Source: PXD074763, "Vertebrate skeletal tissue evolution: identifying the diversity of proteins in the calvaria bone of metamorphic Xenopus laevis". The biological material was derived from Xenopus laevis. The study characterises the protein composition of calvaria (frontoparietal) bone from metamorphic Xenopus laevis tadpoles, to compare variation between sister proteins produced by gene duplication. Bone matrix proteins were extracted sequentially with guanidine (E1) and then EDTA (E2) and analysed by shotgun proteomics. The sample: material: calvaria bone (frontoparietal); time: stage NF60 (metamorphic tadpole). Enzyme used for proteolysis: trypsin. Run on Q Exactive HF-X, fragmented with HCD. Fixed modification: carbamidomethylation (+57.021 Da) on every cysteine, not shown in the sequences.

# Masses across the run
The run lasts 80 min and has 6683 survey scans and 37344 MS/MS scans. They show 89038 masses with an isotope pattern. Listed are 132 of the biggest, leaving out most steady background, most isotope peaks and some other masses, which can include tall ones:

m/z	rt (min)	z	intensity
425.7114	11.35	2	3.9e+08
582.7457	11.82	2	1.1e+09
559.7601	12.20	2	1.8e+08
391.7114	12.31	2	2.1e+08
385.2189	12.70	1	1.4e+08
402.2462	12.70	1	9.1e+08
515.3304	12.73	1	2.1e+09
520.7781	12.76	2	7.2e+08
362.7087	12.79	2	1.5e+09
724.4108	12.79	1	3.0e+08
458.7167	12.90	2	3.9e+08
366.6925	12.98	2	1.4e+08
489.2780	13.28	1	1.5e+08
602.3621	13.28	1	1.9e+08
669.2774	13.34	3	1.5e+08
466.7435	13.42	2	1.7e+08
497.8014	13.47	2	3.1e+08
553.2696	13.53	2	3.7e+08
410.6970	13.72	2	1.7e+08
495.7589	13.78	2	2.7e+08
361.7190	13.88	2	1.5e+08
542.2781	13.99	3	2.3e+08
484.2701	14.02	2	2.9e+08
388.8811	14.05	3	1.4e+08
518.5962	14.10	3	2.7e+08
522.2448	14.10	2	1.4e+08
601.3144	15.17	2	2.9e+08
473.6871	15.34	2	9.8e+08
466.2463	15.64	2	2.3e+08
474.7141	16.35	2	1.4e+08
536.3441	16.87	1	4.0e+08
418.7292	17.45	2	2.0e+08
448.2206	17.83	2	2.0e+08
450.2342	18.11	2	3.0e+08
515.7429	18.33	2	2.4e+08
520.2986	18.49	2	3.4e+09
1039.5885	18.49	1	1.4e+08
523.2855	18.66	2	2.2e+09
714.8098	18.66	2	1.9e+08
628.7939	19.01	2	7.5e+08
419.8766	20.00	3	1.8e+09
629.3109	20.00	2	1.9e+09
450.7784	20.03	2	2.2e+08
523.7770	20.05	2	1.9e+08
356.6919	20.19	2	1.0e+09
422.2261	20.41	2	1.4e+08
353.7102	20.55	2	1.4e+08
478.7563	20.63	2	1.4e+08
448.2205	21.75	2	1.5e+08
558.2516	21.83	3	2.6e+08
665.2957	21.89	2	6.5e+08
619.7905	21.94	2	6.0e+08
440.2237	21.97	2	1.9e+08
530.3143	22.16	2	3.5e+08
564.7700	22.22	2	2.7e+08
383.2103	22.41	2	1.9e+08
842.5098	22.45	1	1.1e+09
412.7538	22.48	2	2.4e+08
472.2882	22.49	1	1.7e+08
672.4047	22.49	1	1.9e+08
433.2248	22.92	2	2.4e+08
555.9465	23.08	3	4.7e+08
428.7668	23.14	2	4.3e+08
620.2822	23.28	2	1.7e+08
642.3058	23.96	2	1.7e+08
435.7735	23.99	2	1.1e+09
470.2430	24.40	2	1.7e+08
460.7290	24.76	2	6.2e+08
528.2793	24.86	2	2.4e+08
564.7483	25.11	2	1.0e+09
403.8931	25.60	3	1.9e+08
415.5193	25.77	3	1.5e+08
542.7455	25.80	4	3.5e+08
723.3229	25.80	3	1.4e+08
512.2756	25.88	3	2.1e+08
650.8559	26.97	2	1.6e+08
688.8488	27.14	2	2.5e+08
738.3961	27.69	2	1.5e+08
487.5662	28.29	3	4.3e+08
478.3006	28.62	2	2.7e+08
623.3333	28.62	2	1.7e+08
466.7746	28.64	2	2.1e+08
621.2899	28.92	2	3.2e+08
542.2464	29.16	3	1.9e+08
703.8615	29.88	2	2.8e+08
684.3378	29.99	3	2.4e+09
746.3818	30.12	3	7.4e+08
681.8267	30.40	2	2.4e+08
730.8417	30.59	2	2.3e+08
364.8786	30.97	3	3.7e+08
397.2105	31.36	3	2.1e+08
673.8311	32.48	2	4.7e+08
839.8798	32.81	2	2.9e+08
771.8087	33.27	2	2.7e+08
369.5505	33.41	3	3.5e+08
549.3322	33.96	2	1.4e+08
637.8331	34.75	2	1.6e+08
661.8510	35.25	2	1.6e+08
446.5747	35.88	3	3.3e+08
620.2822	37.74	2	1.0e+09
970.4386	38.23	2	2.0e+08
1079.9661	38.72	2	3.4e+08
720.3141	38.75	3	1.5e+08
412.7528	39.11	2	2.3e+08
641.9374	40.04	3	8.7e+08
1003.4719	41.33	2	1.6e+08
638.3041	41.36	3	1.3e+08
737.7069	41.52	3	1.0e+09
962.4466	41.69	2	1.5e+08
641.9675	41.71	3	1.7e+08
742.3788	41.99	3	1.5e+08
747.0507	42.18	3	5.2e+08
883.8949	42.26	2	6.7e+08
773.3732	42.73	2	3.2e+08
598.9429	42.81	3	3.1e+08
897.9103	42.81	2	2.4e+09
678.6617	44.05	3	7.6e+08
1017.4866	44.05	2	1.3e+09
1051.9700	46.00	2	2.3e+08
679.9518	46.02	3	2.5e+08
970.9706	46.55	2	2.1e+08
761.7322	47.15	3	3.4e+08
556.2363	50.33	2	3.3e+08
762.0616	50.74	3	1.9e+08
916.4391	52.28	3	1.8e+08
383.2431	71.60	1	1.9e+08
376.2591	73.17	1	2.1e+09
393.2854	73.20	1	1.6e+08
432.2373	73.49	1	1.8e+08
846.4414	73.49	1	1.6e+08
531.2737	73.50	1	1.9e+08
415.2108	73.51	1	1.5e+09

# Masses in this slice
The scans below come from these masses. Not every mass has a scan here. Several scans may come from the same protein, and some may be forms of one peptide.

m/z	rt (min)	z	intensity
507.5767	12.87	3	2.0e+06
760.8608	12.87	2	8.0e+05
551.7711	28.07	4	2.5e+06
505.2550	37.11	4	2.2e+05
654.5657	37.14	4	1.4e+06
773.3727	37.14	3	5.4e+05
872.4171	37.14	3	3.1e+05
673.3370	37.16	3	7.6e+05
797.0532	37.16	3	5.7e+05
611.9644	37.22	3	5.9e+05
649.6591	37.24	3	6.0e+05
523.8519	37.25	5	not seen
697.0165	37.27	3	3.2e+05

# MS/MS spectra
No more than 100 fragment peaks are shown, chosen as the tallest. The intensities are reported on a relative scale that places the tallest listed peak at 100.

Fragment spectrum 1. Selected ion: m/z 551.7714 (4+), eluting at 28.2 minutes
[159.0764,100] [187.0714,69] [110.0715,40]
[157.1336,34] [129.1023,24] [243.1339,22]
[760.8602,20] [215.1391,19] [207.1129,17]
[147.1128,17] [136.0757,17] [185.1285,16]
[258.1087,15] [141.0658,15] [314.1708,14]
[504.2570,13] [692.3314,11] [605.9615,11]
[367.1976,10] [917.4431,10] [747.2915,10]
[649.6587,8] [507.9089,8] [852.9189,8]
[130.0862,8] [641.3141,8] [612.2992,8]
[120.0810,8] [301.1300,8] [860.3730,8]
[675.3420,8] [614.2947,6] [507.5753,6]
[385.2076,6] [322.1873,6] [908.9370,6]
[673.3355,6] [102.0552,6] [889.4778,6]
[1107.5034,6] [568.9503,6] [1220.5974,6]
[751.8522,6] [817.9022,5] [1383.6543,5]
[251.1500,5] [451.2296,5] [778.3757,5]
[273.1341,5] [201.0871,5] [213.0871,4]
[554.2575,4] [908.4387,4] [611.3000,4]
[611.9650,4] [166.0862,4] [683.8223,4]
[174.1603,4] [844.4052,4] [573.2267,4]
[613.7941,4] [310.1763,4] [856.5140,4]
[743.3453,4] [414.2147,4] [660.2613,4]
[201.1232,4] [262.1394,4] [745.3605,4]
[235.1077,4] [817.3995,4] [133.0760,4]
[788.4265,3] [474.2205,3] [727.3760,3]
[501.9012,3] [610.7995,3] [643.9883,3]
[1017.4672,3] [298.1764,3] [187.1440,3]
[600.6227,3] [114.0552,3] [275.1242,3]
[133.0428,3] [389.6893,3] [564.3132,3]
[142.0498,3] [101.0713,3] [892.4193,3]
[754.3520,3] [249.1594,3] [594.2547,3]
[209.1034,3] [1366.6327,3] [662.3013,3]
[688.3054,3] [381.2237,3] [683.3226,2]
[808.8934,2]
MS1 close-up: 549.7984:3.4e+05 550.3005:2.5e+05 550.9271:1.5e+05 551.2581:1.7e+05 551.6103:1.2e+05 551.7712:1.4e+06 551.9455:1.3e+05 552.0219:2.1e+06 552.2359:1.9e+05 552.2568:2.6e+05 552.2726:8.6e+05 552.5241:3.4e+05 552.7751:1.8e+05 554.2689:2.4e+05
Fragment ions: y1 +K = 147.1128; y2 +Y = 310.1763; y3 +G = 367.1976; y4 +H = 504.2570; y5 +H = 641.3141; y6 +H = 778.3757; y6++ = 389.6893; y7 +N = 892.4193; y9 +NT = 1107.5034; y9++ = 554.2575; y10 +I = 1220.5974; y10++ = 610.7995; y11 +Y = 1383.6543; y11++ = 692.3314; y12++ +H = 760.8602; y12+++ = 507.5753; y13++ +L = 817.3995; y14++ +A = 852.9189; y14+++ = 568.9503; y15++ +E = 917.4431; y15+++ = 611.9650; y16+++ +L = 649.6587; y17+++ +A = 673.3355; b2 +DA = 187.0714; b3 +A = 258.1087; y1-H2O = 129.1023; y1-NH3 = 130.0862; y11-NH3 = 1366.6327; y11-H2O++ = 683.3226; y11-NH3++ = 683.8223; y12-H2O++ = 751.8522; y13-NH3++ = 808.8934; y14-NH3++ = 844.4052; y15-H2O++ = 908.4387; y15-NH3++ = 908.9370; a2 = 159.0764; int(AL-CO) = 157.1336; int(AL) = 185.1285; int(EA) = 201.0871; int(LE-CO) = 215.1391; int(LE) = 243.1339; int(LH) = 251.1500; int(HY-CO) = 273.1341; int(HH) = 275.1242; int(HY) = 301.1300; int(ALE) = 314.1708; int(ALH) = 322.1873; int(AALE) = 385.2076; int(LHY) = 414.2147; int(EALH) = 451.2296; imm. E = 102.0552; imm. H = 110.0715; imm. Y = 136.0757; y12+++ iso1 = 507.9089; y10++ iso1 = 611.3000; y15+++ iso1 = 612.2992; y13++ iso1 = 817.9022
Putative peptide: DAALEALHYINTNHHHGYK (high, 99%)
Protein: Cystatin fetuin-A-type domain-containing protein (XELAEV_18029649mg, A0A974CTW0)

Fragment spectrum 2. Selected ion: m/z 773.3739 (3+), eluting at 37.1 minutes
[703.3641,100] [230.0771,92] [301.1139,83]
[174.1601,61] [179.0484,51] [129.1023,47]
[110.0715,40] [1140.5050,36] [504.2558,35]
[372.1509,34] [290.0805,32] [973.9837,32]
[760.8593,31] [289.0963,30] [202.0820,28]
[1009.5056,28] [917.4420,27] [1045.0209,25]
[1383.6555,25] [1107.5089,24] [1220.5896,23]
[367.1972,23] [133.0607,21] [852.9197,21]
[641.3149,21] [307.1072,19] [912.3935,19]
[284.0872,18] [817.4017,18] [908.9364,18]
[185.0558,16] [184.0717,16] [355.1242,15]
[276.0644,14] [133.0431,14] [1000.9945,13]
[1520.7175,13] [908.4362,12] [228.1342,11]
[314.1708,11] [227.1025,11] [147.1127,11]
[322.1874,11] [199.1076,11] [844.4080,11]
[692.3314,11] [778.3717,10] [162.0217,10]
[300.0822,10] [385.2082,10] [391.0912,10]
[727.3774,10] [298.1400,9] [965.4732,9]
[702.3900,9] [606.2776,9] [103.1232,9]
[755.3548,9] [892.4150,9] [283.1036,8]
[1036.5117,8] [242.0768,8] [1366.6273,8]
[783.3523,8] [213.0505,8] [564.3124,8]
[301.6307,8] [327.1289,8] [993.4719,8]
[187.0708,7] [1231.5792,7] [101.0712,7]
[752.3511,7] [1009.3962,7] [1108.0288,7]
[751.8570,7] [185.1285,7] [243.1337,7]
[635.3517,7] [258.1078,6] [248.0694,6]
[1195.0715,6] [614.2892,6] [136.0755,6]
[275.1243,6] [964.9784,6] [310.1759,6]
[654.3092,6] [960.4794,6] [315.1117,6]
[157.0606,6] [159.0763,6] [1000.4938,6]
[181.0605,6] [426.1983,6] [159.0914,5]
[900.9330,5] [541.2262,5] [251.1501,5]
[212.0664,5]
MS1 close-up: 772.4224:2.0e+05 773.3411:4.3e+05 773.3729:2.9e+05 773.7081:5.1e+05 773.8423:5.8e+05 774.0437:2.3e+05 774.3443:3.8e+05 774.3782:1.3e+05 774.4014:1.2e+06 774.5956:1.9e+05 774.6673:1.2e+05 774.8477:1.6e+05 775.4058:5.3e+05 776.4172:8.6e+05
Relative to scan 1, the neutral mass is about 114.04 Da heavier. The peaks in common include that scan's y9, y10, y11, y11++, y12++, y13++, y14++ and y15++. Shifted by that mass: that scan's b2 to 301.1139 (b3 here), b3 to 372.1509 (b4 here).
Fragment ions: y1 +K = 147.1127; y2 +Y = 310.1759; y3 +G = 367.1972; y4 +H = 504.2558; y5 +H = 641.3149; y6 +H = 778.3717; y7 +N = 892.4150; y8 +T = 993.4719; y9 +N = 1107.5089; y10 +I = 1220.5896; y11 +Y = 1383.6555; y11++ = 692.3314; y12 +H = 1520.7175; y12++ = 760.8593; y13++ +L = 817.4017; y14++ +A = 852.9197; y15++ +E = 917.4420; y16++ +L = 973.9837; y17++ +A = 1009.5056; y18++ +A = 1045.0209; b2 +ND = 230.0771; b3 +A = 301.1139; b4 +A = 372.1509; y1-H2O = 129.1023; y11-NH3 = 1366.6273; y12-H2O++ = 751.8570; y12-NH3++ = 752.3511; y14-NH3++ = 844.4080; y15-H2O++ = 908.4362; y15-NH3++ = 908.9364; y16-H2O++ = 964.9784; y16-NH3++ = 965.4732; y17-H2O++ = 1000.4938; y17-NH3++ = 1000.9945; y18-NH3++ = 1036.5117; b2-H2O = 212.0664; b2-NH3 = 213.0505; b3-H2O = 283.1036; b3-NH3 = 284.0872; b4-NH3 = 355.1242; a2 = 202.0820; int(DA-CO) = 159.0763; int(AL) = 185.1285; int(DA) = 187.0708; int(IN) = 228.1342; int(LE) = 243.1337; int(LH) = 251.1501; int(DAA) = 258.1078; int(HH) = 275.1243; int(ALE) = 314.1708; int(ALH) = 322.1874; int(AALE) = 385.2082; imm. H = 110.0715; imm. Y = 136.0755
Putative peptide: NDAALEALHYINTNHHHGYK (high, 99%)
Protein: Cystatin fetuin-A-type domain-containing protein (XELAEV_18029649mg, A0A974CTW0)

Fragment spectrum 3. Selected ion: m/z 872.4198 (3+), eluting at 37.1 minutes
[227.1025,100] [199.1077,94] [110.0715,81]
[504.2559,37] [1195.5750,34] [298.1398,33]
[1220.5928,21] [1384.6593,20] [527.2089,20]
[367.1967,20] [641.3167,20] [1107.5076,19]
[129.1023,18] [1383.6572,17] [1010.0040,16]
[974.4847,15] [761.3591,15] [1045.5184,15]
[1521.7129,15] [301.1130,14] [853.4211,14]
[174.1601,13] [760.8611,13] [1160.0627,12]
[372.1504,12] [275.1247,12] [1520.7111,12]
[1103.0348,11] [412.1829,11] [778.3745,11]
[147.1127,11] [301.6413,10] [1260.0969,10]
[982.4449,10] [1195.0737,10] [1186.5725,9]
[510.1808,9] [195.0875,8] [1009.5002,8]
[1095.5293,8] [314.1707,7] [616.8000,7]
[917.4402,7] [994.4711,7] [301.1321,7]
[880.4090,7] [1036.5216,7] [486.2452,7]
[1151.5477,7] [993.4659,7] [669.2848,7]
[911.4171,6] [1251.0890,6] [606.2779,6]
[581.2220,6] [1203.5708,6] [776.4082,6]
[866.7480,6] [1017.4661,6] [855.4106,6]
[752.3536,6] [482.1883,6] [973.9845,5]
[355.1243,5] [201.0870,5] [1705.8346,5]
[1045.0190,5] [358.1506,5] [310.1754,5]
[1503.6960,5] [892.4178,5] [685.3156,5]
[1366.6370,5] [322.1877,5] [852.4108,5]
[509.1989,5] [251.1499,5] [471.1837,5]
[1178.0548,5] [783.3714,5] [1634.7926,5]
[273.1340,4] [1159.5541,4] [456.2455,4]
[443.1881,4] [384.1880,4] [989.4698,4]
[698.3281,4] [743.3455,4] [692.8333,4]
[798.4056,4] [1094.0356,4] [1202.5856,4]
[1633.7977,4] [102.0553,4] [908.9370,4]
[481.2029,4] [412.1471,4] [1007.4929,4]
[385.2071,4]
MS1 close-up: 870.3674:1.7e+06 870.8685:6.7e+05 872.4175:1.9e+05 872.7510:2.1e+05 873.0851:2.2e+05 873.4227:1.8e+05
Relative to scan 2, this peptide measures about 297.14 Da heavier. The two peak together, so the shorter may have broken off the longer in the ion source. Recurring here: scan 2's y10, y11, y12, y12++, y15++, y16++, y17++ and y18++. Moved by the same mass: scan 2's b2 to 527.2089 (b5 here), b4 to 669.2848 (b7 here).
Fragment ions: y1 +K = 147.1127; y2 +Y = 310.1754; y3 +G = 367.1967; y4 +H = 504.2559; y5 +H = 641.3167; y6 +H = 778.3745; y7 +N = 892.4178; y8 +T = 993.4659; y9 +N = 1107.5076; y10 +I = 1220.5928; y11 +Y = 1383.6572; y12 +H = 1520.7111; y12++ = 760.8611; y13 +L = 1633.7977; y15++ +EA = 917.4402; y16++ +L = 973.9845; y17++ +A = 1009.5002; y18++ +A = 1045.0190; y20++ +ND = 1159.5541; y21++ +A = 1195.0737; b2 +PE = 227.1025; b3 +A = 298.1398; b4 +N = 412.1829; b5 +D = 527.2089; b7 +AA = 669.2848; b9 +LE = 911.4171; b10 +A = 982.4449; b11 +L = 1095.5293; b12++ +H = 616.8000; b13++ +Y = 698.3281; y1-H2O = 129.1023; y4-H2O = 486.2452; y10-H2O = 1202.5856; y10-NH3 = 1203.5708; y11-NH3 = 1366.6370; y12-NH3 = 1503.6960; y12-NH3++ = 752.3536; y15-NH3++ = 908.9370; y21-NH3++ = 1186.5725; y22-NH3++ = 1251.0890; b5-H2O = 509.1989; b5-NH3 = 510.1808; b6-NH3 = 581.2220; b16-H2O++ = 853.4211; a2 = 199.1077; a4 = 384.1880; precursor-NH3+++ = 866.7480; int(HG) = 195.0875; int(EA) = 201.0870; int(LH) = 251.1499; int(HY-CO) = 273.1340; int(HH) = 275.1247; int(AND) = 301.1130; int(HY) = 301.1321; int(ALE) = 314.1707; int(ALH) = 322.1877; int(HGY) = 358.1506; int(ANDA) = 372.1504; int(AALE) = 385.2071; imm. E = 102.0553; imm. H = 110.0715; y12++ iso1 = 761.3591; y8 iso1 = 994.4711; y17++ iso1 = 1010.0040; y11 iso1 = 1384.6593; y12 iso1 = 1521.7129; y13 iso1 = 1634.7926
Putative peptide: PEANDAALEALHYINTNHHHGYK (high, 99%)
Protein: Cystatin fetuin-A-type domain-containing protein (XELAEV_18029649mg, A0A974CTW0)

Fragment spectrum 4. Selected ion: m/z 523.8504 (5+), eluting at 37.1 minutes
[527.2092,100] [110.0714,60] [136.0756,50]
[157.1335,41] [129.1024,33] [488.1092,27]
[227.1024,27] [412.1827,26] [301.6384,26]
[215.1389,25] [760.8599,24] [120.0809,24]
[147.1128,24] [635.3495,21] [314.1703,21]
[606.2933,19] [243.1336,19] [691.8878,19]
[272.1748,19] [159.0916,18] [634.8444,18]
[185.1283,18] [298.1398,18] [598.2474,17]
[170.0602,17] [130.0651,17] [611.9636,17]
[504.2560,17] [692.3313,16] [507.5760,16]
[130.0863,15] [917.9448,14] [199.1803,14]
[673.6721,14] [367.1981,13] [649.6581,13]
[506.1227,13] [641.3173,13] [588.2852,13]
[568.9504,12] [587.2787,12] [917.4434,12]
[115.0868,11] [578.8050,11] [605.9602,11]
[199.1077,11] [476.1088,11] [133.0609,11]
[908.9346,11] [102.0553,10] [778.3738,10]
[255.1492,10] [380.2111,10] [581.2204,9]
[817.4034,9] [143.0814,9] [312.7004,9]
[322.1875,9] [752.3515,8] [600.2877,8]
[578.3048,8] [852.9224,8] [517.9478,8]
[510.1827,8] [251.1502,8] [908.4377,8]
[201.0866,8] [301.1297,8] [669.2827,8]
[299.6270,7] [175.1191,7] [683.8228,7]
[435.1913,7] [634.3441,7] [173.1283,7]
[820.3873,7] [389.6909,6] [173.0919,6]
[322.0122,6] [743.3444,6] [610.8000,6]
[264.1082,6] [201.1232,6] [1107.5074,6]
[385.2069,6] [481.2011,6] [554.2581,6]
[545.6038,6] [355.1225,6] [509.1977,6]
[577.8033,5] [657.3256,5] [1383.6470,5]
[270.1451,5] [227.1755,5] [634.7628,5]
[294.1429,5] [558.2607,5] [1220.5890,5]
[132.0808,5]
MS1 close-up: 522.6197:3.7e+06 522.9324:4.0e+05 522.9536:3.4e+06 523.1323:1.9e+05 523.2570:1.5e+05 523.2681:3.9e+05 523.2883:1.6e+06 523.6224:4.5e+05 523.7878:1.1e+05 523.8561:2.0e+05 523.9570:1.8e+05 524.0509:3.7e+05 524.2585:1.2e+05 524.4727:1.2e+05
The same neutral mass as scan 3, in a different charge state and at about the same time. Recurring here: scan 3's y4, y5, y6, y9, y10, y11, y12++ and y15++.
Fragment ions: y1 +K = 147.1128; y3 +GY = 367.1981; y4 +H = 504.2560; y5 +H = 641.3173; y6 +H = 778.3738; y6++ = 389.6909; y9 +NTN = 1107.5074; y9++ = 554.2581; y10 +I = 1220.5890; y10++ = 610.8000; y11 +Y = 1383.6470; y11++ = 692.3313; y12++ +H = 760.8599; y12+++ = 507.5760; y13++ +L = 817.4034; y14++ +A = 852.9224; y14+++ = 568.9504; y15++ +E = 917.4434; y15+++ = 611.9636; y16+++ +L = 649.6581; b2 +PE = 227.1024; b3 +A = 298.1398; b4 +N = 412.1827; b5 +D = 527.2092; b6 +A = 598.2474; b7 +A = 669.2827; y1-H2O = 129.1024; y1-NH3 = 130.0863; y11-NH3++ = 683.8228; y12-NH3++ = 752.3515; y15-H2O++ = 908.4377; y15-NH3++ = 908.9346; b5-H2O = 509.1977; b5-NH3 = 510.1827; b6-NH3 = 581.2204; a2 = 199.1077; a3 = 270.1451; int(AA-CO) = 115.0868; int(AA) = 143.0814; int(AL-CO) = 157.1335; int(EA-CO) = 173.0919; int(AL) = 185.1283; int(EA) = 201.0866; int(LE-CO) = 215.1389; int(LE) = 243.1336; int(LH) = 251.1502; int(HY) = 301.1297; int(ALE) = 314.1703; int(ALH) = 322.1875; int(AALE) = 385.2069; imm. E = 102.0553; imm. H = 110.0714; imm. Y = 136.0756; y15++ iso1 = 917.9448
Putative peptide: PEANDAALEALHYINTNHHHGYK (fairly high, 90%)
Protein: Cystatin fetuin-A-type domain-containing protein (XELAEV_18029649mg, A0A974CTW0)

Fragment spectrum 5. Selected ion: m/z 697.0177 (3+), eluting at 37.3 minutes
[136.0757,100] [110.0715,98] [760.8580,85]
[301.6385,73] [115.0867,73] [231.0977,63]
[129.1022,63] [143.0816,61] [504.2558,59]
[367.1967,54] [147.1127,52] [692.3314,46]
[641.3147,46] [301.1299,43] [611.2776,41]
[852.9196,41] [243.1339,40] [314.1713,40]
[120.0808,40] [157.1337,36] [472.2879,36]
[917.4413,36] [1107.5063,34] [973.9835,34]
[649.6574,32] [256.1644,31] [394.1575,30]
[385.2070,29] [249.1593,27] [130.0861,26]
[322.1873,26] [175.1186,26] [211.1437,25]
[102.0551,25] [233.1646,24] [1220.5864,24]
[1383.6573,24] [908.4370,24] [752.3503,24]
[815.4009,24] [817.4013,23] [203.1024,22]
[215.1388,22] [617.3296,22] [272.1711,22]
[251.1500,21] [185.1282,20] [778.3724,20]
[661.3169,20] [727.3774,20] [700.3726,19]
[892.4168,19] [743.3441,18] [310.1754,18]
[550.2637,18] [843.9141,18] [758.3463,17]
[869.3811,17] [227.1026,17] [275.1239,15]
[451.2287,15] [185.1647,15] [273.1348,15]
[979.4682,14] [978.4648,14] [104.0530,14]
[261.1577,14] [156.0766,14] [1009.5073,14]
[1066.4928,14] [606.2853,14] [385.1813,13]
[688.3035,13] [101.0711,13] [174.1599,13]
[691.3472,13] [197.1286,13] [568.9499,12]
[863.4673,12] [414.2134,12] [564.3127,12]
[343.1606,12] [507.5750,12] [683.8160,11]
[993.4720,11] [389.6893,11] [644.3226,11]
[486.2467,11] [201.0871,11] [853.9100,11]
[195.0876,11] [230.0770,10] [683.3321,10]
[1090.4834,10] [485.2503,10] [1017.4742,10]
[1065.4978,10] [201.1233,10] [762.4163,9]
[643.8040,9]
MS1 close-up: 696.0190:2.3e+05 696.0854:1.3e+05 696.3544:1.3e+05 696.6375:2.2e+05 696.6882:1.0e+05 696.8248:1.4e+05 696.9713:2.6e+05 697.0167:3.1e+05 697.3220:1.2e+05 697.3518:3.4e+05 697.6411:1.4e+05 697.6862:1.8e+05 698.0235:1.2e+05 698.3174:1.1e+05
Compared with scan 1, the neutral mass is about 115.03 Da lighter. Recurring here: that scan's y10, y11, y11++, y12++, y13++, y14++, y15++ and y16+++. Moved by the same mass: scan 1's b3 to 143.0816 (b2 here).
Fragment ions: y1 +K = 147.1127; y2 +Y = 310.1754; y3 +G = 367.1967; y4 +H = 504.2558; y5 +H = 641.3147; y6 +H = 778.3724; y6++ = 389.6893; y7 +N = 892.4168; y8 +T = 993.4720; y9 +N = 1107.5063; y10 +I = 1220.5864; y11 +Y = 1383.6573; y11++ = 692.3314; y12++ +H = 760.8580; y13++ +L = 817.4013; y14++ +A = 852.9196; y15++ +E = 917.4413; y16++ +L = 973.9835; y16+++ = 649.6574; y17++ +A = 1009.5073; b2 +AA = 143.0816; b3 +L = 256.1644; b4 +E = 385.2070; y1-H2O = 129.1022; y1-NH3 = 130.0861; y4-H2O = 486.2467; y9-NH3 = 1090.4834; y11-NH3++ = 683.8160; y12-NH3++ = 752.3503; y14-H2O++ = 843.9141; y15-H2O++ = 908.4370; a2 = 115.0867; precursor-NH3+++ = 691.3472; int(AL-CO) = 157.1337; int(AL) = 185.1282; int(HG) = 195.0876; int(EA) = 201.0871; int(LE-CO) = 215.1388; int(LE) = 243.1339; int(LH) = 251.1500; int(HY-CO) = 273.1348; int(HH) = 275.1239; int(HY) = 301.1299; int(ALE) = 314.1713; int(ALH) = 322.1873; int(LHY) = 414.2134; int(EALH) = 451.2287; int(ALHY) = 485.2503; imm. E = 102.0551; imm. H = 110.0715; imm. Y = 136.0757
Putative peptide: AALEALHYINTNHHHGYK (high, 99%)
Protein: Cystatin fetuin-A-type domain-containing protein (XELAEV_18029649mg, A0A974CTW0)

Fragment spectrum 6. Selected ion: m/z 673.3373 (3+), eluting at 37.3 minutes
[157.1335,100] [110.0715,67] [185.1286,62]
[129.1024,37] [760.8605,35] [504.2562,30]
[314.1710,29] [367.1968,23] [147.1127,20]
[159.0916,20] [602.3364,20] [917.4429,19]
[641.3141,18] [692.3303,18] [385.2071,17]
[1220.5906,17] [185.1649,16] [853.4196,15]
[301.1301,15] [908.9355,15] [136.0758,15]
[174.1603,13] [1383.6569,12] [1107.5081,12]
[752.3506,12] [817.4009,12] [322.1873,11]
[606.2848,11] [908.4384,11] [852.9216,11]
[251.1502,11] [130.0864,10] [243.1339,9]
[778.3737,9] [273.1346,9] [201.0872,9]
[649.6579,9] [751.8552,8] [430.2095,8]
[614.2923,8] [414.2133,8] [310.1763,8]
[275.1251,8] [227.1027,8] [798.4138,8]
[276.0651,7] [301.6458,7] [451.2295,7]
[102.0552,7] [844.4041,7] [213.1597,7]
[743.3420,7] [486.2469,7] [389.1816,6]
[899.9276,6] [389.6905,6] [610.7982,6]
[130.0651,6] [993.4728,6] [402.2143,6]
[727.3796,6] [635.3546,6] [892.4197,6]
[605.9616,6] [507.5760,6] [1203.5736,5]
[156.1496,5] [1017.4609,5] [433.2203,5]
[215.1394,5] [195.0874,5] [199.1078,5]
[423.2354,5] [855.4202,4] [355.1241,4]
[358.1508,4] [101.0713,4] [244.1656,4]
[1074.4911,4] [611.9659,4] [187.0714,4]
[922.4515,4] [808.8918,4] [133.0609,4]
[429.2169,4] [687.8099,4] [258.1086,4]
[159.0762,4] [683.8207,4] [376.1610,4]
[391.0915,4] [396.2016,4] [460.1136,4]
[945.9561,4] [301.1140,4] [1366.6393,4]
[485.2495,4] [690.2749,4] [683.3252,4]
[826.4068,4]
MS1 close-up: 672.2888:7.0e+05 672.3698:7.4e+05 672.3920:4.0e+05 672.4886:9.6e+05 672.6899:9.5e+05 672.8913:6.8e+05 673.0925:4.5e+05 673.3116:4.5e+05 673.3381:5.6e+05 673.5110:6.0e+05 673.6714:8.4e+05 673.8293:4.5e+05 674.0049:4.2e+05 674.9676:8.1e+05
Against scan 5, this peptide measures about 71.04 Da lighter. Recurring here: that scan's y10, y11, y11++, y12++, y13++, y14++, y15++ and y16+++. Moved by the same mass: scan 5's b3 to 185.1286 (b2 here), b4 to 314.1710 (b3 here).
Fragment ions: y1 +K = 147.1127; y2 +Y = 310.1763; y3 +G = 367.1968; y4 +H = 504.2562; y5 +H = 641.3141; y6 +H = 778.3737; y6++ = 389.6905; y7 +N = 892.4197; y8 +T = 993.4728; y9 +N = 1107.5081; y10 +I = 1220.5906; y10++ = 610.7982; y11 +Y = 1383.6569; y11++ = 692.3303; y12++ +H = 760.8605; y13++ +L = 817.4009; y14++ +A = 852.9216; y15++ +E = 917.4429; y15+++ = 611.9659; y16+++ +L = 649.6579; b2 +AL = 185.1286; b3 +E = 314.1710; b4 +A = 385.2071; b6 +LH = 635.3546; b7 +Y = 798.4138; b14++ = 826.4068; y1-H2O = 129.1024; y1-NH3 = 130.0864; y4-H2O = 486.2469; y10-NH3 = 1203.5736; y11-NH3 = 1366.6393; y11-H2O++ = 683.3252; y11-NH3++ = 683.8207; y12-H2O++ = 751.8552; y12-NH3++ = 752.3506; y13-NH3++ = 808.8918; y14-NH3++ = 844.4041; y15-H2O++ = 908.4384; y15-NH3++ = 908.9355; a2 = 157.1335; int(HG) = 195.0874; int(EA) = 201.0872; int(LE-CO) = 215.1394; int(LE) = 243.1339; int(LH) = 251.1502; int(HY-CO) = 273.1346; int(HH) = 275.1251; int(HY) = 301.1301; int(ALH) = 322.1873; int(HGY) = 358.1508; int(LHY) = 414.2133; int(EALH) = 451.2295; int(ALHY) = 485.2495; imm. E = 102.0552; imm. H = 110.0715; imm. Y = 136.0758; y14++ iso1 = 853.4196
Putative peptide: ALEALHYINTNHHHGYK (high, 99%)
Protein: Cystatin fetuin-A-type domain-containing protein (XELAEV_18029649mg, A0A974CTW0)

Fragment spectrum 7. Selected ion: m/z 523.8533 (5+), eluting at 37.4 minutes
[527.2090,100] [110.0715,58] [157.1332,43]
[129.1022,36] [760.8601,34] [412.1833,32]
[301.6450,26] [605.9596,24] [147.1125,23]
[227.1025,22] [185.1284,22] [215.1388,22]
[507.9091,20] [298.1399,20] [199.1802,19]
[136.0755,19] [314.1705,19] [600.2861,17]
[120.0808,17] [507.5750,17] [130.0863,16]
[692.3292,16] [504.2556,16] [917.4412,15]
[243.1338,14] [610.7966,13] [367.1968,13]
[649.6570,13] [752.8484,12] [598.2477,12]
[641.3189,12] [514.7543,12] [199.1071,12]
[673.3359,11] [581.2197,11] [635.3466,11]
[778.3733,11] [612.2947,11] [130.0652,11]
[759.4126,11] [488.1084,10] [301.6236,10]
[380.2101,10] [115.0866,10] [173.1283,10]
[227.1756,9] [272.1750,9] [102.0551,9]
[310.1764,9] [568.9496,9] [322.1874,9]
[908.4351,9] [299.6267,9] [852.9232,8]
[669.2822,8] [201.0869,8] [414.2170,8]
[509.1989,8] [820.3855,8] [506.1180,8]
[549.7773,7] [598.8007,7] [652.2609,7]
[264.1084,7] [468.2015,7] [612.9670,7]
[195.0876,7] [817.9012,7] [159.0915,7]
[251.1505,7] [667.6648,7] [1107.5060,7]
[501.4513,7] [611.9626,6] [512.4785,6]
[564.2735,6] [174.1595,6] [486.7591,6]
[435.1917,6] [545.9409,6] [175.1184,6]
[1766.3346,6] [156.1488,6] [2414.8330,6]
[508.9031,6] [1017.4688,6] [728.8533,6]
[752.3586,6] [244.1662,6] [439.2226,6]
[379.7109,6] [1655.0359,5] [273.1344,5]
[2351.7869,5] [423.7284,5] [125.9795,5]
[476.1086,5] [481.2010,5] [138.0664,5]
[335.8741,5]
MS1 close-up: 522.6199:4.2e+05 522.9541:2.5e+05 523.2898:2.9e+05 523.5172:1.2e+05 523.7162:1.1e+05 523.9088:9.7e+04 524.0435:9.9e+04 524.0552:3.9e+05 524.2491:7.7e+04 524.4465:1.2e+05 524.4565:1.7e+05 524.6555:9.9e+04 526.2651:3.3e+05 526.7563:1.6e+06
The same neutral mass as scan 3, at another charge and at about the same time. The peaks in common include scan 3's y2, y3, y4, y5, y6, y9, y12++ and y15++.
Fragment ions: y1 +K = 147.1125; y2 +Y = 310.1764; y3 +G = 367.1968; y4 +H = 504.2556; y5 +H = 641.3189; y6 +H = 778.3733; y9 +NTN = 1107.5060; y10++ +I = 610.7966; y11++ +Y = 692.3292; y12++ +H = 760.8601; y12+++ = 507.5750; y14++ +AL = 852.9232; y14+++ = 568.9496; y15++ +E = 917.4412; y15+++ = 611.9626; y16+++ +L = 649.6570; y17+++ +A = 673.3359; b2 +PE = 227.1025; b3 +A = 298.1399; b4 +N = 412.1833; b5 +D = 527.2090; b6 +A = 598.2477; b7 +A = 669.2822; y1-H2O = 129.1022; y1-NH3 = 130.0863; y15-H2O++ = 908.4351; b5-H2O = 509.1989; b6-NH3 = 581.2197; b7-NH3 = 652.2609; a2 = 199.1071; int(AL-CO) = 157.1332; int(AL) = 185.1284; int(HG) = 195.0876; int(EA) = 201.0869; int(LE-CO) = 215.1388; int(LE) = 243.1338; int(LH) = 251.1505; int(ALE) = 314.1705; int(ALH) = 322.1874; imm. E = 102.0551; imm. H = 110.0715; imm. Y = 136.0755; y12+++ iso1 = 507.9091; y15+++ iso1 = 612.2947
Putative peptide: PEANDAALEALHYINTNHHHGYK (high, 99%)
Protein: Cystatin fetuin-A-type domain-containing protein (XELAEV_18029649mg, A0A974CTW0)

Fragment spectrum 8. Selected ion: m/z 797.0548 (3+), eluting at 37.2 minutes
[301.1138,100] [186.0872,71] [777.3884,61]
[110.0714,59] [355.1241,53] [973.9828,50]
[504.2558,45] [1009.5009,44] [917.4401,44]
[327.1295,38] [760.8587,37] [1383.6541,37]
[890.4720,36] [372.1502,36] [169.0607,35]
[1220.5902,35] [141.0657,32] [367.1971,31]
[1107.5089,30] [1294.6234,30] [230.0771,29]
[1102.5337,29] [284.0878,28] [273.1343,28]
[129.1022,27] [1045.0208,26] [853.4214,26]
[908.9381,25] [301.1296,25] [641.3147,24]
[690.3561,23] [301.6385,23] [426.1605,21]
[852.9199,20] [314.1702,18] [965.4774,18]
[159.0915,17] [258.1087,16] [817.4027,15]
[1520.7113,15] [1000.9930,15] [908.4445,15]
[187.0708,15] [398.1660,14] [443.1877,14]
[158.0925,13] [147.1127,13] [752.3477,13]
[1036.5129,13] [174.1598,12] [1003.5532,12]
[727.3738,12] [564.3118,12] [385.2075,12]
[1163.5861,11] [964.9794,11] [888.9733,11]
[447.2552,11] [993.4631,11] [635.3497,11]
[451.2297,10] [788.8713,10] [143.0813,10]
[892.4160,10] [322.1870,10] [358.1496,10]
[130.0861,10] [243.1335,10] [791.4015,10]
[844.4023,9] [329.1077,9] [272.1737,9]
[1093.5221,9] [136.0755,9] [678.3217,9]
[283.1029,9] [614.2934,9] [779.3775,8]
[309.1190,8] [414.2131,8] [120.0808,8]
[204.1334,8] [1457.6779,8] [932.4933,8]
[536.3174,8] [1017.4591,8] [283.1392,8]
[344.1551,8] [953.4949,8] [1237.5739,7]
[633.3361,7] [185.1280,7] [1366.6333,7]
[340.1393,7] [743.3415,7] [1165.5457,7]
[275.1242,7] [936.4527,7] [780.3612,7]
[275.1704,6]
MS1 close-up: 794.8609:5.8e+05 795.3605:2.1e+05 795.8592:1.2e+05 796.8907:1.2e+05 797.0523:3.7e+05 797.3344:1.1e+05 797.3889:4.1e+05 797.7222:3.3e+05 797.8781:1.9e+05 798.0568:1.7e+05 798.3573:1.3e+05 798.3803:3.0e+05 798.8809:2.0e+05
Compared with scan 2, this peptide measures about 71.04 Da heavier. The two peak together, so the shorter may have broken off the longer in the ion source. The peaks in common include scan 2's y12, y12++, y13++, y14++, y15++, y16++, y17++ and y18++. Moved by the same mass: scan 2's b2 to 301.1138 (b3 here), b3 to 372.1502 (b4 here), b4 to 443.1877 (b5 here).
Fragment ions: y1 +K = 147.1127; y3 +GY = 367.1971; y4 +H = 504.2558; y5 +H = 641.3147; y7 +NH = 892.4160; y8 +T = 993.4631; y9 +N = 1107.5089; y10 +I = 1220.5902; y11 +Y = 1383.6541; y12 +H = 1520.7113; y12++ = 760.8587; y13++ +L = 817.4027; y14++ +A = 852.9199; y15++ +E = 917.4401; y16++ +L = 973.9828; y17++ +A = 1009.5009; y18++ +A = 1045.0208; y19++ +D = 1102.5337; b2 +AN = 186.0872; b3 +D = 301.1138; b4 +A = 372.1502; b5 +A = 443.1877; y1-H2O = 129.1022; y1-NH3 = 130.0861; y11-NH3 = 1366.6333; y12-NH3++ = 752.3477; y14-NH3++ = 844.4023; y15-H2O++ = 908.4445; y16-H2O++ = 964.9794; y16-NH3++ = 965.4774; y17-NH3++ = 1000.9930; y18-NH3++ = 1036.5129; y19-H2O++ = 1093.5221; b2-NH3 = 169.0607; b3-H2O = 283.1029; b3-NH3 = 284.0878; b4-NH3 = 355.1241; b5-NH3 = 426.1605; a2 = 158.0925; a4 = 344.1551; int(AA) = 143.0813; int(AL) = 185.1280; int(DA) = 187.0708; int(ND) = 230.0771; int(LE) = 243.1335; int(DAA) = 258.1087; int(HY-CO) = 273.1343; int(HH) = 275.1242; int(HY) = 301.1296; int(ALE) = 314.1702; int(ALH) = 322.1870; int(HGY) = 358.1496; int(AALE) = 385.2075; int(LHY) = 414.2131; int(EALH) = 451.2297; imm. H = 110.0714; imm. Y = 136.0755; y14++ iso1 = 853.4214; y15-H2O++ iso1 = 908.9381
Putative peptide: ANDAALEALHYINTNHHHGYK (high, 99%)
Protein: Cystatin fetuin-A-type domain-containing protein (XELAEV_18029649mg, A0A974CTW0)

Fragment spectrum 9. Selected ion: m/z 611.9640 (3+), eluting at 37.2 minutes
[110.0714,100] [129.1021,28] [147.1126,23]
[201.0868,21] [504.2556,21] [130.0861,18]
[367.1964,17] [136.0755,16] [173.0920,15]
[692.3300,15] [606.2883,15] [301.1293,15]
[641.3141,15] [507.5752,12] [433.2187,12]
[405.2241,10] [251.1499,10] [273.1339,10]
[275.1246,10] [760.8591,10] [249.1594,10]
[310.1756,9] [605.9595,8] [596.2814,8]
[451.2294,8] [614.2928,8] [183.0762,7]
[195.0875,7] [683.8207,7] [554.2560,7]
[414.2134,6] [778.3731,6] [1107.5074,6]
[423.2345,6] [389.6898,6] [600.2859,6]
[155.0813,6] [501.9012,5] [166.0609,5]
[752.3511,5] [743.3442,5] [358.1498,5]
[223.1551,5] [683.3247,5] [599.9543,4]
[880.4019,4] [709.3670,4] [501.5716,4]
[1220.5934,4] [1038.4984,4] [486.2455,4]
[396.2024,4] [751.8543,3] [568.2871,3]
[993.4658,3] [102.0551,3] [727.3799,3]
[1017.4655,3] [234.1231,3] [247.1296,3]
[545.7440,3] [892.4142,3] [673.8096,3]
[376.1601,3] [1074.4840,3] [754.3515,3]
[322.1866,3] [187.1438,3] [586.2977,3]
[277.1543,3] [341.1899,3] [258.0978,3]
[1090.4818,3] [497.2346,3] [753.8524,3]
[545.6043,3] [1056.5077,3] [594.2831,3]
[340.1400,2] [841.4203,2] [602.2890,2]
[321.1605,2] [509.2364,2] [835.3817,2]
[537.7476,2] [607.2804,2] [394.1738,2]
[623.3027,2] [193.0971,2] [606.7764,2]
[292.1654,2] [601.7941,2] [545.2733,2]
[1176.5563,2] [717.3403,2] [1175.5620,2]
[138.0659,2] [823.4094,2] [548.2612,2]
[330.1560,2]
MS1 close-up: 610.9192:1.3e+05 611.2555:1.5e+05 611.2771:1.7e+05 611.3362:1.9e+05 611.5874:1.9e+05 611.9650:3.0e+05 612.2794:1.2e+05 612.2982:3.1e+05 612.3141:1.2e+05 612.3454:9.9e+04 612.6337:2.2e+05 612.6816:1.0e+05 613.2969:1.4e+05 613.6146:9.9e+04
Relative to scan 6, this peptide measures about 184.12 Da lighter. Recurring here: scan 6's y6, y6++, y7, y8, y9, y10, y11++ and y12++. Shifted by that mass: that scan's b4 to 201.0868 (b2 here), b6 to 451.2294 (b4 here), b7 to 614.2928 (b5 here).
Fragment ions: y1 +K = 147.1126; y2 +Y = 310.1756; y3 +G = 367.1964; y4 +H = 504.2556; y5 +H = 641.3141; y5++ = 321.1605; y6 +H = 778.3731; y6++ = 389.6898; y7 +N = 892.4142; y8 +T = 993.4658; y8++ = 497.2346; y9 +N = 1107.5074; y9++ = 554.2560; y10 +I = 1220.5934; y11++ +Y = 692.3300; y12++ +H = 760.8591; y12+++ = 507.5752; y13+++ +L = 545.2733; b2 +EA = 201.0868; b4 +LH = 451.2294; b5 +Y = 614.2928; b6 +I = 727.3799; b7 +N = 841.4203; b9 +TN = 1056.5077; y1-H2O = 129.1021; y1-NH3 = 130.0861; y2-H2O = 292.1654; y4-H2O = 486.2455; y9-NH3 = 1090.4818; y9-NH3++ = 545.7440; y10-H2O++ = 601.7941; y10-NH3++ = 602.2890; y11-H2O++ = 683.3247; y11-NH3++ = 683.8207; y12-H2O++ = 751.8543; y12-NH3++ = 752.3511; b2-H2O = 183.0762; b4-H2O = 433.2187; b5-H2O = 596.2814; b6-H2O = 709.3670; b7-H2O = 823.4094; b9-H2O = 1038.4984; b10-H2O = 1175.5620; b13-H2O++ = 753.8524; b14-H2O++ = 835.3817; a1 = 102.0551; a2 = 173.0920; a4 = 423.2345; a5 = 586.2977; precursor-H2O+++ = 605.9595; precursor-NH3+++ = 606.2883; int(HG) = 195.0875; int(LH-CO) = 223.1551; int(HH-CO) = 247.1296; int(YI-CO) = 249.1594; int(LH) = 251.1499; int(HY-CO) = 273.1339; int(HH) = 275.1246; int(YI) = 277.1543; int(HY) = 301.1293; int(ALH) = 322.1866; int(HGY) = 358.1498; int(LHY) = 414.2134; imm. H = 110.0714; imm. Y = 136.0755; y13+++ iso1 = 545.6043; b13-H2O++ iso1 = 754.3515; b10-H2O iso1 = 1176.5563
Putative peptide: EALHYINTNHHHGYK (high, 99%)
Protein: Cystatin fetuin-A-type domain-containing protein (XELAEV_18029649mg, A0A974CTW0)

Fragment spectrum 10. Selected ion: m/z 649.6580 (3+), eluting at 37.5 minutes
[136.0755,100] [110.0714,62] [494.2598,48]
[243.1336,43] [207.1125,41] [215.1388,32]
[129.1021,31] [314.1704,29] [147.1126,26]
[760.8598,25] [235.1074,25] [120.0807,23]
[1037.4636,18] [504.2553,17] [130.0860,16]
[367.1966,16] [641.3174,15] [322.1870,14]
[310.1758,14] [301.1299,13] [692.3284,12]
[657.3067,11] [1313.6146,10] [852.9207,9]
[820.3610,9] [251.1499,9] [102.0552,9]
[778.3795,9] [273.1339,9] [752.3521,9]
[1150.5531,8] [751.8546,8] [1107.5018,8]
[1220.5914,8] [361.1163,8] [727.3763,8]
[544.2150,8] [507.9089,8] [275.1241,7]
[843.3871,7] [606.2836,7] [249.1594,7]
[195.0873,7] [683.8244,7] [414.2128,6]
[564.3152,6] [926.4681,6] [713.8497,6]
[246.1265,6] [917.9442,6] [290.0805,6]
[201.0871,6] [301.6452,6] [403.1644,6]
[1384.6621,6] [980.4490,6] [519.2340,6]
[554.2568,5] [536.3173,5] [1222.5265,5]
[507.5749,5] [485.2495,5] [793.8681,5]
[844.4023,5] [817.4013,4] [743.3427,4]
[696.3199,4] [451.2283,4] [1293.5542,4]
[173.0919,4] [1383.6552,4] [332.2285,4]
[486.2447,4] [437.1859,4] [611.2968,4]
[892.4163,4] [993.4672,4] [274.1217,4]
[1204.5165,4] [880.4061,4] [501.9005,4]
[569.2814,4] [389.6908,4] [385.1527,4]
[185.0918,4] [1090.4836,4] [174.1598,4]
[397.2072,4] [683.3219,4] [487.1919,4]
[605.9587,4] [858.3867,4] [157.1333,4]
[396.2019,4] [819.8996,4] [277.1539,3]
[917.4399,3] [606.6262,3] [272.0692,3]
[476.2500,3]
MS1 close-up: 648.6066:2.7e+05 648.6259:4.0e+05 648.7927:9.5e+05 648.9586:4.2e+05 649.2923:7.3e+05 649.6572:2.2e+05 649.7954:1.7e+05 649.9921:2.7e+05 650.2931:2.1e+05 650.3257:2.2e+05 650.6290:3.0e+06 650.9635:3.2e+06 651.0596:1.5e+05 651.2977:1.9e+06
Compared with scan 6, the neutral mass is about 71.04 Da lighter. Shared peaks include scan 6's y9, y10, y11, y11++, y12++, y13++, y14++ and y15++. Shifted by that mass: scan 6's b3 to 243.1336 (b2 here), b4 to 314.1704 (b3 here), b6 to 564.3152 (b5 here), b7 to 727.3763 (b6 here).
Fragment ions: y1 +K = 147.1126; y2 +Y = 310.1758; y3 +G = 367.1966; y4 +H = 504.2553; y5 +H = 641.3174; y6 +H = 778.3795; y6++ = 389.6908; y7 +N = 892.4163; y8 +T = 993.4672; y9 +N = 1107.5018; y9++ = 554.2568; y10 +I = 1220.5914; y11 +Y = 1383.6552; y11++ = 692.3284; y12++ +H = 760.8598; y13++ +L = 817.4013; y14++ +A = 852.9207; y15++ +E = 917.4399; b2 +LE = 243.1336; b3 +A = 314.1704; b5 +LH = 564.3152; b6 +Y = 727.3763; y1-H2O = 129.1021; y1-NH3 = 130.0860; y4-H2O = 486.2447; y9-NH3 = 1090.4836; y11-H2O++ = 683.3219; y12-H2O++ = 751.8546; y12-NH3++ = 752.3521; y14-NH3++ = 844.4023; b12-NH3++ = 713.8497; a2 = 215.1388; a5 = 536.3173; int(EA-CO) = 173.0919; int(HG) = 195.0873; int(EA) = 201.0871; int(YI-CO) = 249.1594; int(LH) = 251.1499; int(HY-CO) = 273.1339; int(HH) = 275.1241; int(YI) = 277.1539; int(HY) = 301.1299; int(ALH) = 322.1870; int(LHY) = 414.2128; int(EALH) = 451.2283; int(ALHY) = 485.2495; imm. E = 102.0552; imm. H = 110.0714; imm. Y = 136.0755; y15++ iso1 = 917.9442; y11 iso1 = 1384.6621
Putative peptide: LEALHYINTNHHHGYK (high, 99%)
Protein: Cystatin fetuin-A-type domain-containing protein (XELAEV_18029649mg, A0A974CTW0)

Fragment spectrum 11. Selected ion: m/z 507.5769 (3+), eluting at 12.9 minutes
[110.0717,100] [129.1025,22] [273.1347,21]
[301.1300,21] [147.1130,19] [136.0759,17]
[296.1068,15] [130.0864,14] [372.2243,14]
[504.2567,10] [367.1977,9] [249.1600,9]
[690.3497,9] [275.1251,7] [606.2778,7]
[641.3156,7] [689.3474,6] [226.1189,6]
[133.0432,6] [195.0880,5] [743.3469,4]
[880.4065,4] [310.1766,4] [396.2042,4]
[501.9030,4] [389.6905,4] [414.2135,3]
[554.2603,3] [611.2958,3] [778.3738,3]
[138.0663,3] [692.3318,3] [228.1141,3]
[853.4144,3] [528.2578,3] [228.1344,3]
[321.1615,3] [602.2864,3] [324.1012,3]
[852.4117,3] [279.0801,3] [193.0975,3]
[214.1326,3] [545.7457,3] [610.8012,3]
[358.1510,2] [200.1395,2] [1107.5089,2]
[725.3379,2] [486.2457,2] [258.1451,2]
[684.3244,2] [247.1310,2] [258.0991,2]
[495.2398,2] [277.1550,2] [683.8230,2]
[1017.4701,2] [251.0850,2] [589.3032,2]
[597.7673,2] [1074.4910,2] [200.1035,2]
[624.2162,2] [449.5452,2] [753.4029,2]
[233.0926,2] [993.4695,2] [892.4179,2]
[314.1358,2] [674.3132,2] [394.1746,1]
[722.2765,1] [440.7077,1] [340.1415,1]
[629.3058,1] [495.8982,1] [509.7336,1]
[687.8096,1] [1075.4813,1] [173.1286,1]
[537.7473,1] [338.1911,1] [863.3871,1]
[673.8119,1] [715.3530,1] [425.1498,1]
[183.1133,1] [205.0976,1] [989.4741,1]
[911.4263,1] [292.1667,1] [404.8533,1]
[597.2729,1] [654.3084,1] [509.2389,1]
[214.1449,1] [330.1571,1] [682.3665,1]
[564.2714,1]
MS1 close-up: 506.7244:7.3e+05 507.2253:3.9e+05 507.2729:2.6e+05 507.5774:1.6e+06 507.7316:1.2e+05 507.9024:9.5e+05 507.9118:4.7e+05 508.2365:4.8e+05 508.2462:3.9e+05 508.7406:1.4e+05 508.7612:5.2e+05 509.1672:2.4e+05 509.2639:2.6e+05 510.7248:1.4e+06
Against scan 9, this peptide measures about 313.16 Da lighter. Shared peaks include that scan's y5++, y6, y6++, y7, y8, y9, y9++ and y11++. Moved by the same mass: that scan's b5 to 301.1300 (b2 here), b6 to 414.2135 (b3 here), b7 to 528.2578 (b4 here), b9 to 743.3469 (b6 here).
Fragment ions: y1 +K = 147.1130; y2 +Y = 310.1766; y3 +G = 367.1977; y4 +H = 504.2567; y5 +H = 641.3156; y5++ = 321.1615; y6 +H = 778.3738; y6++ = 389.6905; y7 +N = 892.4179; y8 +T = 993.4695; y9 +N = 1107.5089; y9++ = 554.2603; y10++ +I = 610.8012; y11++ +Y = 692.3318; b2 +HY = 301.1300; b3 +I = 414.2135; b4 +N = 528.2578; b5 +T = 629.3058; b6 +N = 743.3469; b7 +H = 880.4065; b7++ = 440.7077; b8 +H = 1017.4701; b8++ = 509.2389; b10++ +HG = 606.2778; b11++ +Y = 687.8096; y1-H2O = 129.1025; y1-NH3 = 130.0864; y2-H2O = 292.1667; y4-H2O = 486.2457; y9-NH3++ = 545.7457; y10-NH3++ = 602.2864; y11-NH3++ = 683.8230; b3-H2O = 396.2042; b5-H2O = 611.2958; b6-H2O = 725.3379; b7-NH3 = 863.3871; b10-H2O++ = 597.2729; b10-NH3++ = 597.7673; a2 = 273.1347; a6 = 715.3530; a7 = 852.4117; a8 = 989.4741; precursor-NH3+++ = 501.9030; int(HG) = 195.0880; int(IN-CO) = 200.1395; int(IN) = 228.1344; int(HH-CO) = 247.1310; int(YI-CO) = 249.1600; int(HH) = 275.1251; int(YI) = 277.1550; int(HGY) = 358.1510; imm. H = 110.0717; imm. Y = 136.0759; y11-NH3++ iso1 = 684.3244
Putative peptide: HYINTNHHHGYK (high, 99%)
Protein: Cystatin fetuin-A-type domain-containing protein (XELAEV_18029649mg, A0A974CTW0)

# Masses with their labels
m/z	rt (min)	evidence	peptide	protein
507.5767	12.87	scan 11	HYINTNHHHGYK	Cystatin fetuin-A-type domain-containing protein (A0A974CTW0)
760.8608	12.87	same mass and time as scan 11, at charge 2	HYINTNHHHGYK	Cystatin fetuin-A-type domain-containing protein (A0A974CTW0)
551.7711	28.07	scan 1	DAALEALHYINTNHHHGYK	Cystatin fetuin-A-type domain-containing protein (A0A974CTW0)
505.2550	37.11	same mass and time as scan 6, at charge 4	ALEALHYINTNHHHGYK	Cystatin fetuin-A-type domain-containing protein (A0A974CTW0)
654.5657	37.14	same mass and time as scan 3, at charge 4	PEANDAALEALHYINTNHHHGYK	Cystatin fetuin-A-type domain-containing protein (A0A974CTW0)
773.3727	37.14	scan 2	NDAALEALHYINTNHHHGYK	Cystatin fetuin-A-type domain-containing protein (A0A974CTW0)
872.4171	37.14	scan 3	PEANDAALEALHYINTNHHHGYK	Cystatin fetuin-A-type domain-containing protein (A0A974CTW0)
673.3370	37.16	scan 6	ALEALHYINTNHHHGYK	Cystatin fetuin-A-type domain-containing protein (A0A974CTW0)
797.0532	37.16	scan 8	ANDAALEALHYINTNHHHGYK	Cystatin fetuin-A-type domain-containing protein (A0A974CTW0)
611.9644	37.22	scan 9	EALHYINTNHHHGYK	Cystatin fetuin-A-type domain-containing protein (A0A974CTW0)
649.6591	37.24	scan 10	LEALHYINTNHHHGYK	Cystatin fetuin-A-type domain-containing protein (A0A974CTW0)
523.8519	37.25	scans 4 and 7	PEANDAALEALHYINTNHHHGYK	Cystatin fetuin-A-type domain-containing protein (A0A974CTW0)
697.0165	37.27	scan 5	AALEALHYINTNHHHGYK	Cystatin fetuin-A-type domain-containing protein (A0A974CTW0)

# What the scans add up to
- Scans 1, 2, 3, 4, 5, 6, 7, 8, 9, 10 and 11: 9 peptides of Cystatin fetuin-A-type domain-containing protein (XELAEV_18029649mg, A0A974CTW0). These scans cover residues 51-73 of its 355 residues.